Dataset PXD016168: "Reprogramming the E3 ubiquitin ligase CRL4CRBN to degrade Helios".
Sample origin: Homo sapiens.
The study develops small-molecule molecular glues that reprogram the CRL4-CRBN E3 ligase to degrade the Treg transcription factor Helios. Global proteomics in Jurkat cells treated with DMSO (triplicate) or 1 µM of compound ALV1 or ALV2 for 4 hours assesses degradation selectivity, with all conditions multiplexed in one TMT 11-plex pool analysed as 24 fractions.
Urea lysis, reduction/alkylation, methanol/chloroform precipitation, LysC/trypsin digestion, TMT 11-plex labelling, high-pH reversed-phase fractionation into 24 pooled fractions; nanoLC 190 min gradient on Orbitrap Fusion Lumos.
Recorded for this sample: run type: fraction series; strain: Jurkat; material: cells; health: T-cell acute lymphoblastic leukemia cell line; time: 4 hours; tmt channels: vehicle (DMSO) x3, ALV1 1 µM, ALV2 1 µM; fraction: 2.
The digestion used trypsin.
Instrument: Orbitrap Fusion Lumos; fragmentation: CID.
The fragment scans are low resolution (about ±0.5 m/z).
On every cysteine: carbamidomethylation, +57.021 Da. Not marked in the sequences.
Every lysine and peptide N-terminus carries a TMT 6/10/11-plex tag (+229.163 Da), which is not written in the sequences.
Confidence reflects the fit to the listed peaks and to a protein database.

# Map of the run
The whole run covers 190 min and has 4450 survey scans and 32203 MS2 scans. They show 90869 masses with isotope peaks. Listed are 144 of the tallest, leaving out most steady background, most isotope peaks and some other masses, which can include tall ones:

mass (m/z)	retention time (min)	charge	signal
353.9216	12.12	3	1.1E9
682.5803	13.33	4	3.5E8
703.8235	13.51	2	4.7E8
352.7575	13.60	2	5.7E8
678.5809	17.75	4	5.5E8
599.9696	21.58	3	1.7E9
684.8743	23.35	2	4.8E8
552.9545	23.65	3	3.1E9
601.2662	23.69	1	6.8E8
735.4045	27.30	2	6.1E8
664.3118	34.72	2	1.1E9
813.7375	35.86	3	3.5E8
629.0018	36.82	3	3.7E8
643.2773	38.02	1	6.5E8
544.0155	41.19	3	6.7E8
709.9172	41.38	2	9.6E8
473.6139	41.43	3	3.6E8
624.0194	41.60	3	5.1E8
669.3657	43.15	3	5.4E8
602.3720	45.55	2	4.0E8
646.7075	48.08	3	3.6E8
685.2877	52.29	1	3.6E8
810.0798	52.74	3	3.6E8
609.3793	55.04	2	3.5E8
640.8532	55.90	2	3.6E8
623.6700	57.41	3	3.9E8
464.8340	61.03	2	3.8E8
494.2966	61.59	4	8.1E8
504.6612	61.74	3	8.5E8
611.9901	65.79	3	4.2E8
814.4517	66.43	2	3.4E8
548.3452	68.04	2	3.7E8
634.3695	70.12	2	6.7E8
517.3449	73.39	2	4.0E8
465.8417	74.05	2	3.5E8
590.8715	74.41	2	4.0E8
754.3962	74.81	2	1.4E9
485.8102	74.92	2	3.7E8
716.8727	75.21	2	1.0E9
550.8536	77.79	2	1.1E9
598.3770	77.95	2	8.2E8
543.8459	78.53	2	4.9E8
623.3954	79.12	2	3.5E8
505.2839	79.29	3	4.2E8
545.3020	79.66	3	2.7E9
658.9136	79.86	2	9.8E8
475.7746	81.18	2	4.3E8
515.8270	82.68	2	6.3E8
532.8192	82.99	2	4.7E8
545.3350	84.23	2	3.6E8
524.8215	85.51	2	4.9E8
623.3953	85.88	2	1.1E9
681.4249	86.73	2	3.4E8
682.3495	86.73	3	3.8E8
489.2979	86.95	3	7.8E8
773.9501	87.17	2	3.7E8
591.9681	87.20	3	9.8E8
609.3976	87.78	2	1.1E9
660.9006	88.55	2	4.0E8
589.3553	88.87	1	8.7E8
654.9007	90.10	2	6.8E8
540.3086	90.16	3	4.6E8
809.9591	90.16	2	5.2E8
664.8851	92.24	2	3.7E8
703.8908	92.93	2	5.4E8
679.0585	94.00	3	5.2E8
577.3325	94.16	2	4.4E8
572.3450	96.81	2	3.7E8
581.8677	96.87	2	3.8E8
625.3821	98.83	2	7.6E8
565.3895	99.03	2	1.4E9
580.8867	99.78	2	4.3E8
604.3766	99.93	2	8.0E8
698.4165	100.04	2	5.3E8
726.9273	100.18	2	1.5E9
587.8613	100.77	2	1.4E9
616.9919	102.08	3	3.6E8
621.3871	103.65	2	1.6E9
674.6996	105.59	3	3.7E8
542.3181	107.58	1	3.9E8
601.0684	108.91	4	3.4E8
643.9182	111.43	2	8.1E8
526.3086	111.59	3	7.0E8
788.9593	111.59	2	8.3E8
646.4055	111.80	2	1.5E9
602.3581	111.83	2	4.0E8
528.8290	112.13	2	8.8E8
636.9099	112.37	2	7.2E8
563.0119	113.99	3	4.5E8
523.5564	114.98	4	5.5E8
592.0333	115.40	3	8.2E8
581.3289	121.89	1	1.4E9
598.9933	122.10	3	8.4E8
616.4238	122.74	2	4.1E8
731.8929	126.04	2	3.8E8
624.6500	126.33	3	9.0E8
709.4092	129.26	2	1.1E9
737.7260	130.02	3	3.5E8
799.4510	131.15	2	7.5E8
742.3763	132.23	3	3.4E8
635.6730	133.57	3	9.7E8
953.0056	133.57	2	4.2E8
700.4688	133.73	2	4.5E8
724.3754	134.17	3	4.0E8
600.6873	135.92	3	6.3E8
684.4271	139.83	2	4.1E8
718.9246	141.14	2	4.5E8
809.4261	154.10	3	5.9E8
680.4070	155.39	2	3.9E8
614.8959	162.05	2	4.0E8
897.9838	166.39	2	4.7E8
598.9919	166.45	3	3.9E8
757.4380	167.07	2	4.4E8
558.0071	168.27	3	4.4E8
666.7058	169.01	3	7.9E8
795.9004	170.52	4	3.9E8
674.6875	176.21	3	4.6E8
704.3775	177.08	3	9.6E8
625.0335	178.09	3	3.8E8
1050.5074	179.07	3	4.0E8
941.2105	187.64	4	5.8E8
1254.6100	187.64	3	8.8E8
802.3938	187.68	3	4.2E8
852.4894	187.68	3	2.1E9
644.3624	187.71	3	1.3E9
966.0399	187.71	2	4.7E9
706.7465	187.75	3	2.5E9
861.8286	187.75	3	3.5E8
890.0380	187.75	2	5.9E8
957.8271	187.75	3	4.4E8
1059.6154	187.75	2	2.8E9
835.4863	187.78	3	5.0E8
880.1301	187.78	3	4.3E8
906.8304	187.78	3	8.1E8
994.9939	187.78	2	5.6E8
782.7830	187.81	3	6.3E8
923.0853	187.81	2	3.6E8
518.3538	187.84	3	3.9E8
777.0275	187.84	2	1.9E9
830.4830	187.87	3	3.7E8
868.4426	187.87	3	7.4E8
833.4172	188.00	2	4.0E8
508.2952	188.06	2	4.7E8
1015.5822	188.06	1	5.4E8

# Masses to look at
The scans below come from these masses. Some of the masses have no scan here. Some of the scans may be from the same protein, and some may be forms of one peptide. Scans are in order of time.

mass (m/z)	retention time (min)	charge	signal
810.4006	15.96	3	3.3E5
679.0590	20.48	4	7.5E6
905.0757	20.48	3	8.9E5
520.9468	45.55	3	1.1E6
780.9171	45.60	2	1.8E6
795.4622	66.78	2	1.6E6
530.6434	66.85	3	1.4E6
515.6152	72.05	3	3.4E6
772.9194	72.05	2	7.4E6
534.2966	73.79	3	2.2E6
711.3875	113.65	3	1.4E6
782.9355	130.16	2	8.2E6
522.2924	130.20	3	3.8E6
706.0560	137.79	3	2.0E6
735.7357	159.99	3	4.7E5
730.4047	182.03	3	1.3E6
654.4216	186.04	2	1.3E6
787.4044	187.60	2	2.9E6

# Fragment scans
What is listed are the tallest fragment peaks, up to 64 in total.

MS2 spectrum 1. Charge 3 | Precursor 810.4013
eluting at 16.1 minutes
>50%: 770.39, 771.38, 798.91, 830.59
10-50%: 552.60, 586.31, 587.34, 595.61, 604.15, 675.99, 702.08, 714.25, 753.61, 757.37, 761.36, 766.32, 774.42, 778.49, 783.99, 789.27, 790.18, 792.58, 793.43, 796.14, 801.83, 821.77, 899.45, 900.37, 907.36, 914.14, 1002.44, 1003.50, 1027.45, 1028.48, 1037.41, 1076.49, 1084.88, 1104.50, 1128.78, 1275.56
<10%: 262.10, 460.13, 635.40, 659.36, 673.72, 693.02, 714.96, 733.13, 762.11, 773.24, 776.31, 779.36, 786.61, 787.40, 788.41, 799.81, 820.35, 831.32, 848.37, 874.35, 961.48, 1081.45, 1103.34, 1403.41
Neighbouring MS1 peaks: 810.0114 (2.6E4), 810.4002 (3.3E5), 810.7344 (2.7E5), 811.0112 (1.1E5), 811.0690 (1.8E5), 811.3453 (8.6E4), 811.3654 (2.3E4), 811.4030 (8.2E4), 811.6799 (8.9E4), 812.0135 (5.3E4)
Matched peaks:
262.10	y2 +SR
586.31	y5 +PNL
770.39	y7 +PS
899.45	y8 +E
1027.45	y9 +Q
635.40	y11++ +NQ
714.25	y13++ +TG
778.49	y14++ +Q
460.13	b2 +ET
659.36	b4 +AQ
773.24	b5 +N
874.35	b6 +T
1002.44	b7 +Q
1103.34	b8 +T
702.08	b11++ +GNQ
766.32	b12++ +Q
830.59	b13++ +E
1028.48	b17++
1084.88	b18++ +L
693.02	b11-H2O++
821.77	b13-H2O++
587.34	y5 13C
771.38	y7 13C
1003.50	b7 13C
Sequences that fit: {"ETAQNTQTGNQQEPSPNLSR": "99%"}

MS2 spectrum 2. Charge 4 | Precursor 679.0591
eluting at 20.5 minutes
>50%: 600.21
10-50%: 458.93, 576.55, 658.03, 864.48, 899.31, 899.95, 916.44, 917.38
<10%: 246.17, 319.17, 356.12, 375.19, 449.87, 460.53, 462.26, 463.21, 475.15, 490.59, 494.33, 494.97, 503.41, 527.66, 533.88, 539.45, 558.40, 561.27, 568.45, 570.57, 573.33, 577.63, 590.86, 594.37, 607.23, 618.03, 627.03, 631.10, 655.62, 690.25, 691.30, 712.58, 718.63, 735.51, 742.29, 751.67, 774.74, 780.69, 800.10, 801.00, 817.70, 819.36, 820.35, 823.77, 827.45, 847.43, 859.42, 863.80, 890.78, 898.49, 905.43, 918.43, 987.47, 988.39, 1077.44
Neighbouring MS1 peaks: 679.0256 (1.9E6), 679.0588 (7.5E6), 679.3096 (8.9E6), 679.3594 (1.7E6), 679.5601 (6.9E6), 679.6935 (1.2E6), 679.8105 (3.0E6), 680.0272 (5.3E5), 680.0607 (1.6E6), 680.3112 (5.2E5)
Matched peaks:
375.19	y3 +EAR
462.26	y4 +S
561.27	y5 +V
690.25	y6 +E
916.44	y8 +PE
458.93	y8++
987.47	y9 +A
494.33	y9++
864.48	b5
735.51	b11++
800.10	b12++ +E
863.80	b13++ +Q
576.55	b13+++
600.21	b14+++ +A
751.67	b18+++
533.88	b7++ or b12+++
594.37	b14-H2O+++ or b14-NH3+++
899.31	b14++ or y8-NH3
463.21	y4 13C
691.30	y6 13C
917.38	y8 13C
988.39	y9 13C
Sequences that fit: {"HHSWSDSSVGCEQAPEEVSEAR": "99%"}

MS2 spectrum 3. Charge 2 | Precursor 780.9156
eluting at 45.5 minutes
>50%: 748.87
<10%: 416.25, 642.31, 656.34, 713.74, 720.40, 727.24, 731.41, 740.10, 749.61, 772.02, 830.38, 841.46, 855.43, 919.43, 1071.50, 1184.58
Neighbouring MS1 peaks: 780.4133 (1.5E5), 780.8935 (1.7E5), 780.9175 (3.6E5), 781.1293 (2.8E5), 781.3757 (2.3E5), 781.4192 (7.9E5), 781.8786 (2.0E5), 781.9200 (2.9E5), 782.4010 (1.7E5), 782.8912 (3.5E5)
Matched peaks:
416.25	y3 +LQR
642.31	y5 +PE
841.46	y8 +AGA
720.40	b4
919.43	b7 +AGA
830.38	b6-H2O
772.02	prec-H2O++
Sequences that fit: {"M[Oxidation]LTEAGAPELQR": "90%"}

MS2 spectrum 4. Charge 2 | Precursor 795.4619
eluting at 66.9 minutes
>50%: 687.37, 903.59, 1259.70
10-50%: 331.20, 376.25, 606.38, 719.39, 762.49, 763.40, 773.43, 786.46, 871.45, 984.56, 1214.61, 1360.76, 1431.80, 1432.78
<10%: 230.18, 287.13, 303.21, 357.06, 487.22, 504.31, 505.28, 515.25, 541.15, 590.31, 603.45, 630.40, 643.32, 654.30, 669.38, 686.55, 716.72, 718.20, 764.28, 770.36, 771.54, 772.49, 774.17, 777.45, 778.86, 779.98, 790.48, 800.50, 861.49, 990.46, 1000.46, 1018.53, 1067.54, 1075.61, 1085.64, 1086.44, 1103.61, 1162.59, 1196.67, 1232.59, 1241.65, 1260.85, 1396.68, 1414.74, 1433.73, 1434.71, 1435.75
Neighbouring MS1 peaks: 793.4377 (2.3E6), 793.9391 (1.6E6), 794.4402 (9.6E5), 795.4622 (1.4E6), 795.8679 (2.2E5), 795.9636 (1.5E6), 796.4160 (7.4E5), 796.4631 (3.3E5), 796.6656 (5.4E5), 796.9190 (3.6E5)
Matched peaks:
376.25	y1 +K
505.28	y2 +E
606.38	y3 +T
719.39	y4 +I
790.48	y5 +A
903.59	y6 +L
1018.53	y7 +D
1075.61	y8 +G
1162.59	y9 +S
1259.70	y10 +P
630.40	y10++
331.20	b1 +T
515.25	b3 +PS
687.37	b5 +GD
800.50	b6 +L
871.45	b7 +A
984.56	b8 +I
1085.64	b9 +T
1214.61	b10 +E
773.43	y5-NH3
1241.65	y10-H2O
669.38	b5-H2O
1067.54	b9-H2O
1196.67	b10-H2O
303.21	a1
786.46	prec-H2O++
1086.44	b9 13C
1260.85	y10 13C
Sequences that fit: {"TPSGDLAITEK": "99%"}

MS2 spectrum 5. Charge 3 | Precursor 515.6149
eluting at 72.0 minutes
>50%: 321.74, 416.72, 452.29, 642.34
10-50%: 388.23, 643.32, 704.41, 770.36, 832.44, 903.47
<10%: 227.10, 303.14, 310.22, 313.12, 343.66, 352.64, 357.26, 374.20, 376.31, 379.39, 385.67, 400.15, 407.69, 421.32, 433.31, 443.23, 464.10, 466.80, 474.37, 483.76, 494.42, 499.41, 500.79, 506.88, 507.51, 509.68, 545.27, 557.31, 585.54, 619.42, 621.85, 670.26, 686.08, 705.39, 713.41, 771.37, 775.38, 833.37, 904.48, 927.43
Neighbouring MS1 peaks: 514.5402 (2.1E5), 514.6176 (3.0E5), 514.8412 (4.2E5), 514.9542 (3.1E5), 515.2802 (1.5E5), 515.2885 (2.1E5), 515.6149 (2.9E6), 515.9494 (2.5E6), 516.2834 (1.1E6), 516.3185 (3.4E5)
Compared with scan 3, this peptide measures about 15.99 Da lighter. Shared peaks include scan 3's y5. Moved by the same mass: that scan's b4 to 704.41, b7 to 903.47.
Matched peaks:
545.27	y4
642.34	y5 +P
321.74	y5++
713.41	y6 +A
357.26	y6++
770.36	y7 +G
385.67	y7++
421.32	y8++ +A
704.41	b4
775.38	b5 +A
388.23	b5++
832.44	b6 +G
416.72	b6++
903.47	b7 +A
452.29	b7++
621.85	b10++ +PEL
557.31	b3-H2O
443.23	b7-H2O++
509.68	prec-H2O+++
643.32	y5 13C
705.39	b4 13C
771.37	y7 13C
833.37	b6 13C
904.48	b7 13C
Sequences that fit: {"MLTEAGAPELQR": "99%"}

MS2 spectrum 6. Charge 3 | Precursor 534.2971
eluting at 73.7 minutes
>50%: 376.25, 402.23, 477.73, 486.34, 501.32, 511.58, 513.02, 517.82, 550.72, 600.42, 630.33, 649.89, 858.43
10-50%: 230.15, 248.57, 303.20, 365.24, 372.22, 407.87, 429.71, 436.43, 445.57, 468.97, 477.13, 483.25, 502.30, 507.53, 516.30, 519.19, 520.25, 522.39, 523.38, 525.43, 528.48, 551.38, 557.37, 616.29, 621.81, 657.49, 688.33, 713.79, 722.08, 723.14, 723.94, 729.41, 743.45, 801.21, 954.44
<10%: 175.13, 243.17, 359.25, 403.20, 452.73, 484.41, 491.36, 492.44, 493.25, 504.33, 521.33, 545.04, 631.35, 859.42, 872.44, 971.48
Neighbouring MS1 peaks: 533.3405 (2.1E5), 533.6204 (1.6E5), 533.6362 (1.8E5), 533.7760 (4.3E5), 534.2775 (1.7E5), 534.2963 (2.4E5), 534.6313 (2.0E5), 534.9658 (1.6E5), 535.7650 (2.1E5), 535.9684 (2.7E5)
Matched peaks:
175.13	y1 +R
303.20	y2 +Q
402.23	y3 +V
501.32	y4 +V
630.33	y5 +E
743.45	y6 +I
372.22	y6++
872.44	y7 +E
493.25	y8++ +I
616.29	b3 +QEE
729.41	b4 +I
858.43	b5 +E
429.71	b5++
971.48	b6 +I
486.34	b6++
550.72	b7++ +E
600.42	b8++ +V
649.89	b9++ +V
713.79	b10++ +Q
528.48	prec-H2O+++
403.20	y3 13C
631.35	y5 13C
859.42	b5 13C
Sequences that fit: {"QEEIEIEVVQR": "99%"}

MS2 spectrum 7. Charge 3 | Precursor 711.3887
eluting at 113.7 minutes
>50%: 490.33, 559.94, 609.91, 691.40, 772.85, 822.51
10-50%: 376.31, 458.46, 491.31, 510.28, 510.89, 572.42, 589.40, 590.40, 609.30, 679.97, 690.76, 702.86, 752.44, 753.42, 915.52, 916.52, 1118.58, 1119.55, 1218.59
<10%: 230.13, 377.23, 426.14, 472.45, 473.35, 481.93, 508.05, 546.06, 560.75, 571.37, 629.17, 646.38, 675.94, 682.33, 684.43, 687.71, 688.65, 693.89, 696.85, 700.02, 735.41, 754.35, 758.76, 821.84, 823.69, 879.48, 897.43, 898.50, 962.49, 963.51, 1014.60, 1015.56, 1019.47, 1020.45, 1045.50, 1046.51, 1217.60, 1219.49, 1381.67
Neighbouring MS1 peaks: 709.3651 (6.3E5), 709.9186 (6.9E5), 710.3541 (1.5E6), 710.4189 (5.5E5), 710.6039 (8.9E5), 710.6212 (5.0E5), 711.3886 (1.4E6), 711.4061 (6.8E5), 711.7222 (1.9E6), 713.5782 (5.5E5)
Matched peaks:
376.31	y1 +K
490.33	y2 +N
589.40	y3 +V
752.44	y4 +Y
915.52	y5 +Y
458.46	y5++
1014.60	y6 +V
508.05	y6++
962.49	b6
1019.47	b7 +G
510.28	b7++
1118.58	b8 +V
559.94	b8++
1217.60	b9 +V
609.30	b9++
772.85	b11++ +YY
821.84	b12++ +V
473.35	y2-NH3
571.37	y3-H2O
572.42	y3-NH3
897.43	y5-H2O
898.50	y5-NH3
491.31	y2 13C
590.40	y3 13C
753.42	y4 13C
1020.45	b7 13C
Sequences that fit: {"M[Oxidation]QTENLGVVYYVNK": "99%"}

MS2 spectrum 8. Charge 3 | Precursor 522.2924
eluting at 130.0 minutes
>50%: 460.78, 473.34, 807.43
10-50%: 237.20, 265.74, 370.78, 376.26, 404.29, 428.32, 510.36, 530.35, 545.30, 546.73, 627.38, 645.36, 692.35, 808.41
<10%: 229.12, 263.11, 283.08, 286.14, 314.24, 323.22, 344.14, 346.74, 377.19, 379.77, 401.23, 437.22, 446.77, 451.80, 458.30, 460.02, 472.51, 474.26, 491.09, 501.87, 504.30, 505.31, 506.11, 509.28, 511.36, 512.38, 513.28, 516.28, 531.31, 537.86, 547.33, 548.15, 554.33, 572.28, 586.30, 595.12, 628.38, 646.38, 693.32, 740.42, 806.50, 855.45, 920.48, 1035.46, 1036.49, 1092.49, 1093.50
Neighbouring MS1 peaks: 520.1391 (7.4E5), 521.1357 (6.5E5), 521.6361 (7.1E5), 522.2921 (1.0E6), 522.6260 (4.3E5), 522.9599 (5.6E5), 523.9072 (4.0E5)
Matched peaks:
376.26	y1 +K
473.34	y2 +P
237.20	y2++
530.35	y3 +G
265.74	y3++
645.36	y4 +D
323.22	y4++
379.77	y5++ +L
437.22	y6++ +D
545.30	b3 +DSL
692.35	b4 +F
807.43	b5 +D
920.48	b6 +L
460.78	b6++
1035.46	b7 +D
1092.49	b8 +G
546.73	b8++
512.38	y3-H2O
513.28	y3-NH3
627.38	y4-H2O
370.78	y5-H2O++
428.32	y6-H2O++
501.87	y7-H2O++
451.80	b6-H2O++
509.28	b7-H2O++
537.86	b8-H2O++
586.30	b9-H2O++
404.29	b5++ or a2
377.19	y1 13C
474.26	y2 13C
531.31	y3 13C
646.38	y4 13C
693.32	b4 13C
808.41	b5 13C
1036.49	b7 13C
1093.50	b8 13C
Sequences that fit: {"DSLFDLDGPK": "99%"}

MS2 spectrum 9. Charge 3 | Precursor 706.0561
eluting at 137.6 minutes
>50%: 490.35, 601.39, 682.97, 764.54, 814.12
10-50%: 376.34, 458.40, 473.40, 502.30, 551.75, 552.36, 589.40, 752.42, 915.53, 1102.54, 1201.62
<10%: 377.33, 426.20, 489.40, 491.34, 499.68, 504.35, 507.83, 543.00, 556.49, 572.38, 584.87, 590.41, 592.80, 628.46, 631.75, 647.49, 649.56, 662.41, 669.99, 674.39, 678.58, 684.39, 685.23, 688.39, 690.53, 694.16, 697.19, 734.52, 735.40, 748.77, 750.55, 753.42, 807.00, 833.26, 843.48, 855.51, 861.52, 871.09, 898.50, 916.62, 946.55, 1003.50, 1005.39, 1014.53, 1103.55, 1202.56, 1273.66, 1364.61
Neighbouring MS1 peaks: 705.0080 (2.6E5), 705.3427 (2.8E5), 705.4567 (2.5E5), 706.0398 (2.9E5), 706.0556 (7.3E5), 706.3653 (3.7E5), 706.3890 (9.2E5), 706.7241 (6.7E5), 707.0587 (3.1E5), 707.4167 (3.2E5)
Against scan 7, the neutral mass is about 16.00 Da lighter. The peaks in common include that scan's y1, y2, y3, y4, y5, y5++, y6 and y6++. Shifted by that mass, divided by the ion's charge: scan 7's b6 to 946.55, b7 to 1003.50, b7++ to 502.30, b8 to 1102.54, b8++ to 551.75.
Matched peaks:
376.34	y1 +K
490.35	y2 +N
589.40	y3 +V
752.42	y4 +Y
915.53	y5 +Y
458.40	y5++
1014.53	y6 +V
507.83	y6++
489.40	b2 +MQ
946.55	b6
1003.50	b7 +G
502.30	b7++
1102.54	b8 +V
551.75	b8++
1201.62	b9 +V
601.39	b9++
682.97	b10++ +Y
814.12	b12++ +YV
871.09	b13++ +N
473.40	y2-NH3
734.52	y4-H2O
735.40	y4-NH3
898.50	y5-NH3
572.38	y3-NH3 or b3-H2O
377.33	y1 13C
491.34	y2 13C
753.42	y4 13C
916.62	y5 13C
1103.55	b8 13C
1202.56	b9 13C
Sequences that fit: {"MQTENLGVVYYVNK": "99%"}

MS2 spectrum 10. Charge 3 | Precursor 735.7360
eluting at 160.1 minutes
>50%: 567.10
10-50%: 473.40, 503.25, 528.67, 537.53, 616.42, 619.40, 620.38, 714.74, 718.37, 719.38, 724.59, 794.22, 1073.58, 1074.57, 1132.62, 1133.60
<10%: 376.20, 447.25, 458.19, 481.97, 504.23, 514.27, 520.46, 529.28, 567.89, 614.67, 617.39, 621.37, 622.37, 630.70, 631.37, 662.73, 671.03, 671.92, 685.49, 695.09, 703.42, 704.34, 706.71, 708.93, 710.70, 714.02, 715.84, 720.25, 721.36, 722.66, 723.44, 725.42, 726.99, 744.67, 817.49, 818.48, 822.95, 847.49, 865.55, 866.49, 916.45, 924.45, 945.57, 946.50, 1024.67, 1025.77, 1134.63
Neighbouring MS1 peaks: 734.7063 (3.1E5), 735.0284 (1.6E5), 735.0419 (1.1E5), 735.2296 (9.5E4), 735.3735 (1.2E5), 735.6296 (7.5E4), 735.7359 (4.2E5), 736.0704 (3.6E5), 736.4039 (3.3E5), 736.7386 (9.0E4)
Matched peaks:
619.40	y5
718.37	y6 +V
865.55	y7 +M[Oxidation]
1132.62	y10 +PGL
567.10	y10++
695.09	y12++ +QQ
503.25	b3 +SSV
616.42	b4 +L
703.42	b5 +S
817.49	b6 +N
945.57	b7 +Q
473.40	b7++
1073.58	b8 +Q
537.53	b8++
671.03	b11++ +PGL
744.67	b12++ +M[Oxidation]
794.22	b13++ +V
847.49	y7-H2O
685.49	b5-H2O
376.20	a2
617.39	b4 13C
620.38	y5 13C
818.48	b6 13C
Sequences that fit: {"SSVLSNQQPGLM[Oxidation]VPFSLR": "99%"}

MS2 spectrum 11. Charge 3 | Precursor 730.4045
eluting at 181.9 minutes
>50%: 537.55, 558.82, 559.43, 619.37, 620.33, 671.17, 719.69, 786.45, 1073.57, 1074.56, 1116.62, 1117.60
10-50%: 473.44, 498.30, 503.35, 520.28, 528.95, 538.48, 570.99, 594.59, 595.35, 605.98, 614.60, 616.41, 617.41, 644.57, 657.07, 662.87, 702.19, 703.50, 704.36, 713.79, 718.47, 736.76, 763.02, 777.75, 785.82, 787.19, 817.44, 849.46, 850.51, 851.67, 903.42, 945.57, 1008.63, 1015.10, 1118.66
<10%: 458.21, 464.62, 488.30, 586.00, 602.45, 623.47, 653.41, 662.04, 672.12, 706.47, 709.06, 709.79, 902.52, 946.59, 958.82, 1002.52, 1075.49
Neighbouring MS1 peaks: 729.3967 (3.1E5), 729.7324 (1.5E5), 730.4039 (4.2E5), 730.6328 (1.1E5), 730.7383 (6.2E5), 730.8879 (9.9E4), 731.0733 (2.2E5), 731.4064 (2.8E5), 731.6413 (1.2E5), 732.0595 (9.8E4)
Compared with scan 10, the neutral mass is about 15.99 Da lighter. The peaks in common include that scan's b4, b5, b6, b7, b8, b11++, y5 and y6. Moved by the same mass, divided by the ion's charge: scan 10's b12++ to 736.76, b13++ to 785.82, y7 to 849.46, y10 to 1116.62, y10++ to 558.82.
Matched peaks:
619.37	y5
718.47	y6 +V
849.46	y7 +M
1116.62	y10 +PGL
558.82	y10++
503.35	b3 +SSV
616.41	b4 +L
703.50	b5 +S
817.44	b6 +N
945.57	b7 +Q
1073.57	b8 +Q
586.00	b9++ +P
671.17	b11++ +GL
736.76	b12++ +M
785.82	b13++ +V
602.45	y5-NH3
1002.52	y9-NH3
662.04	b11-H2O++
617.41	b4 13C
704.36	b5 13C
946.59	b7 13C
Sequences that fit: {"SSVLSNQQPGLMVPFSLR": "99%"}

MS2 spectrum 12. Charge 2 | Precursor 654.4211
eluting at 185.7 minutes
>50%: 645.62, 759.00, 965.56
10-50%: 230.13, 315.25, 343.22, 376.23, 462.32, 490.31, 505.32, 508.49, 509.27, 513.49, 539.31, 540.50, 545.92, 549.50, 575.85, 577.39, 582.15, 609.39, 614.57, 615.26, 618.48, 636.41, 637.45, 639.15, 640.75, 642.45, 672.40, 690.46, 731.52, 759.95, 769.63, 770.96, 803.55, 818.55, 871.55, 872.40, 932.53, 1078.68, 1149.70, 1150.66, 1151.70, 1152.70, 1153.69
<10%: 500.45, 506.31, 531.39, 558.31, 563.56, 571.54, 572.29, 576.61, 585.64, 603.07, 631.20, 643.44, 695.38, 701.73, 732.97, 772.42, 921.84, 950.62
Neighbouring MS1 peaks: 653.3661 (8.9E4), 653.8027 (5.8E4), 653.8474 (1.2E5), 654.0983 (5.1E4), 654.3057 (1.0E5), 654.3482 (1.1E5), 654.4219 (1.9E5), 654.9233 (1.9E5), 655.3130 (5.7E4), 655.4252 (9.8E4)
Matched peaks:
376.23	y1 +K
505.32	y2 +E
618.48	y3 +L
731.52	y4 +L
818.55	y5 +S
965.56	y6 +F
343.22	b1 +I
490.31	b2 +F
577.39	b3 +S
690.46	b4 +L
803.55	b5 +L
932.53	b6 +E
672.40	b4-H2O
315.25	a1
462.32	a2
549.50	a3
645.62	prec-H2O++
506.31	y2 13C
Sequences that fit: {"IFSLLEK": "99%"}

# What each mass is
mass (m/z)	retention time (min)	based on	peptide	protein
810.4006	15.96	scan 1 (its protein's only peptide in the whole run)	ETAQNTQTGNQQEPSPNLSR	SLX4 (rests on one peptide)
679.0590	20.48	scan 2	HHSWSDSSVGCEQAPEEVSEAR	MDN1
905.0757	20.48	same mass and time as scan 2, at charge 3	HHSWSDSSVGCEQAPEEVSEAR	MDN1
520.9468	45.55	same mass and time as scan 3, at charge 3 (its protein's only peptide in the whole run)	M[Oxidation]LTEAGAPELQR	DDX51 (rests on one peptide)
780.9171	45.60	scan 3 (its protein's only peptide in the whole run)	M[Oxidation]LTEAGAPELQR	DDX51 (rests on one peptide)
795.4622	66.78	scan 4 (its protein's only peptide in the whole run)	TPSGDLAITEK	ABL2 (rests on one peptide)
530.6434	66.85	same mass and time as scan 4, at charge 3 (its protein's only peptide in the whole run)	TPSGDLAITEK	ABL2 (rests on one peptide)
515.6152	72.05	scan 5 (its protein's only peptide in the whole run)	MLTEAGAPELQR	DDX51 (rests on one peptide)
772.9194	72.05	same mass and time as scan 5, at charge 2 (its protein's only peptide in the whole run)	MLTEAGAPELQR	DDX51 (rests on one peptide)
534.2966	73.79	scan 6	QEEIEIEVVQR	FLOT2
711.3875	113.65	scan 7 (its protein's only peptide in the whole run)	M[Oxidation]QTENLGVVYYVNK	DNAJB14 (rests on one peptide)
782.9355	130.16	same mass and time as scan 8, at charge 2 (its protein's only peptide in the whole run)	DSLFDLDGPK	PHF23 (rests on one peptide)
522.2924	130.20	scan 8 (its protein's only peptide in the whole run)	DSLFDLDGPK	PHF23 (rests on one peptide)
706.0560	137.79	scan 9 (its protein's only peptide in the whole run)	MQTENLGVVYYVNK	DNAJB14 (rests on one peptide)
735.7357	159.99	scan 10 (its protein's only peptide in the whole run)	SSVLSNQQPGLM[Oxidation]VPFSLR	SEC24A (rests on one peptide)
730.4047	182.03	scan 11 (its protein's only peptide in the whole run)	SSVLSNQQPGLMVPFSLR	SEC24A (rests on one peptide)
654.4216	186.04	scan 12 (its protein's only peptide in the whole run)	IFSLLEK	WDR19 (rests on one peptide)
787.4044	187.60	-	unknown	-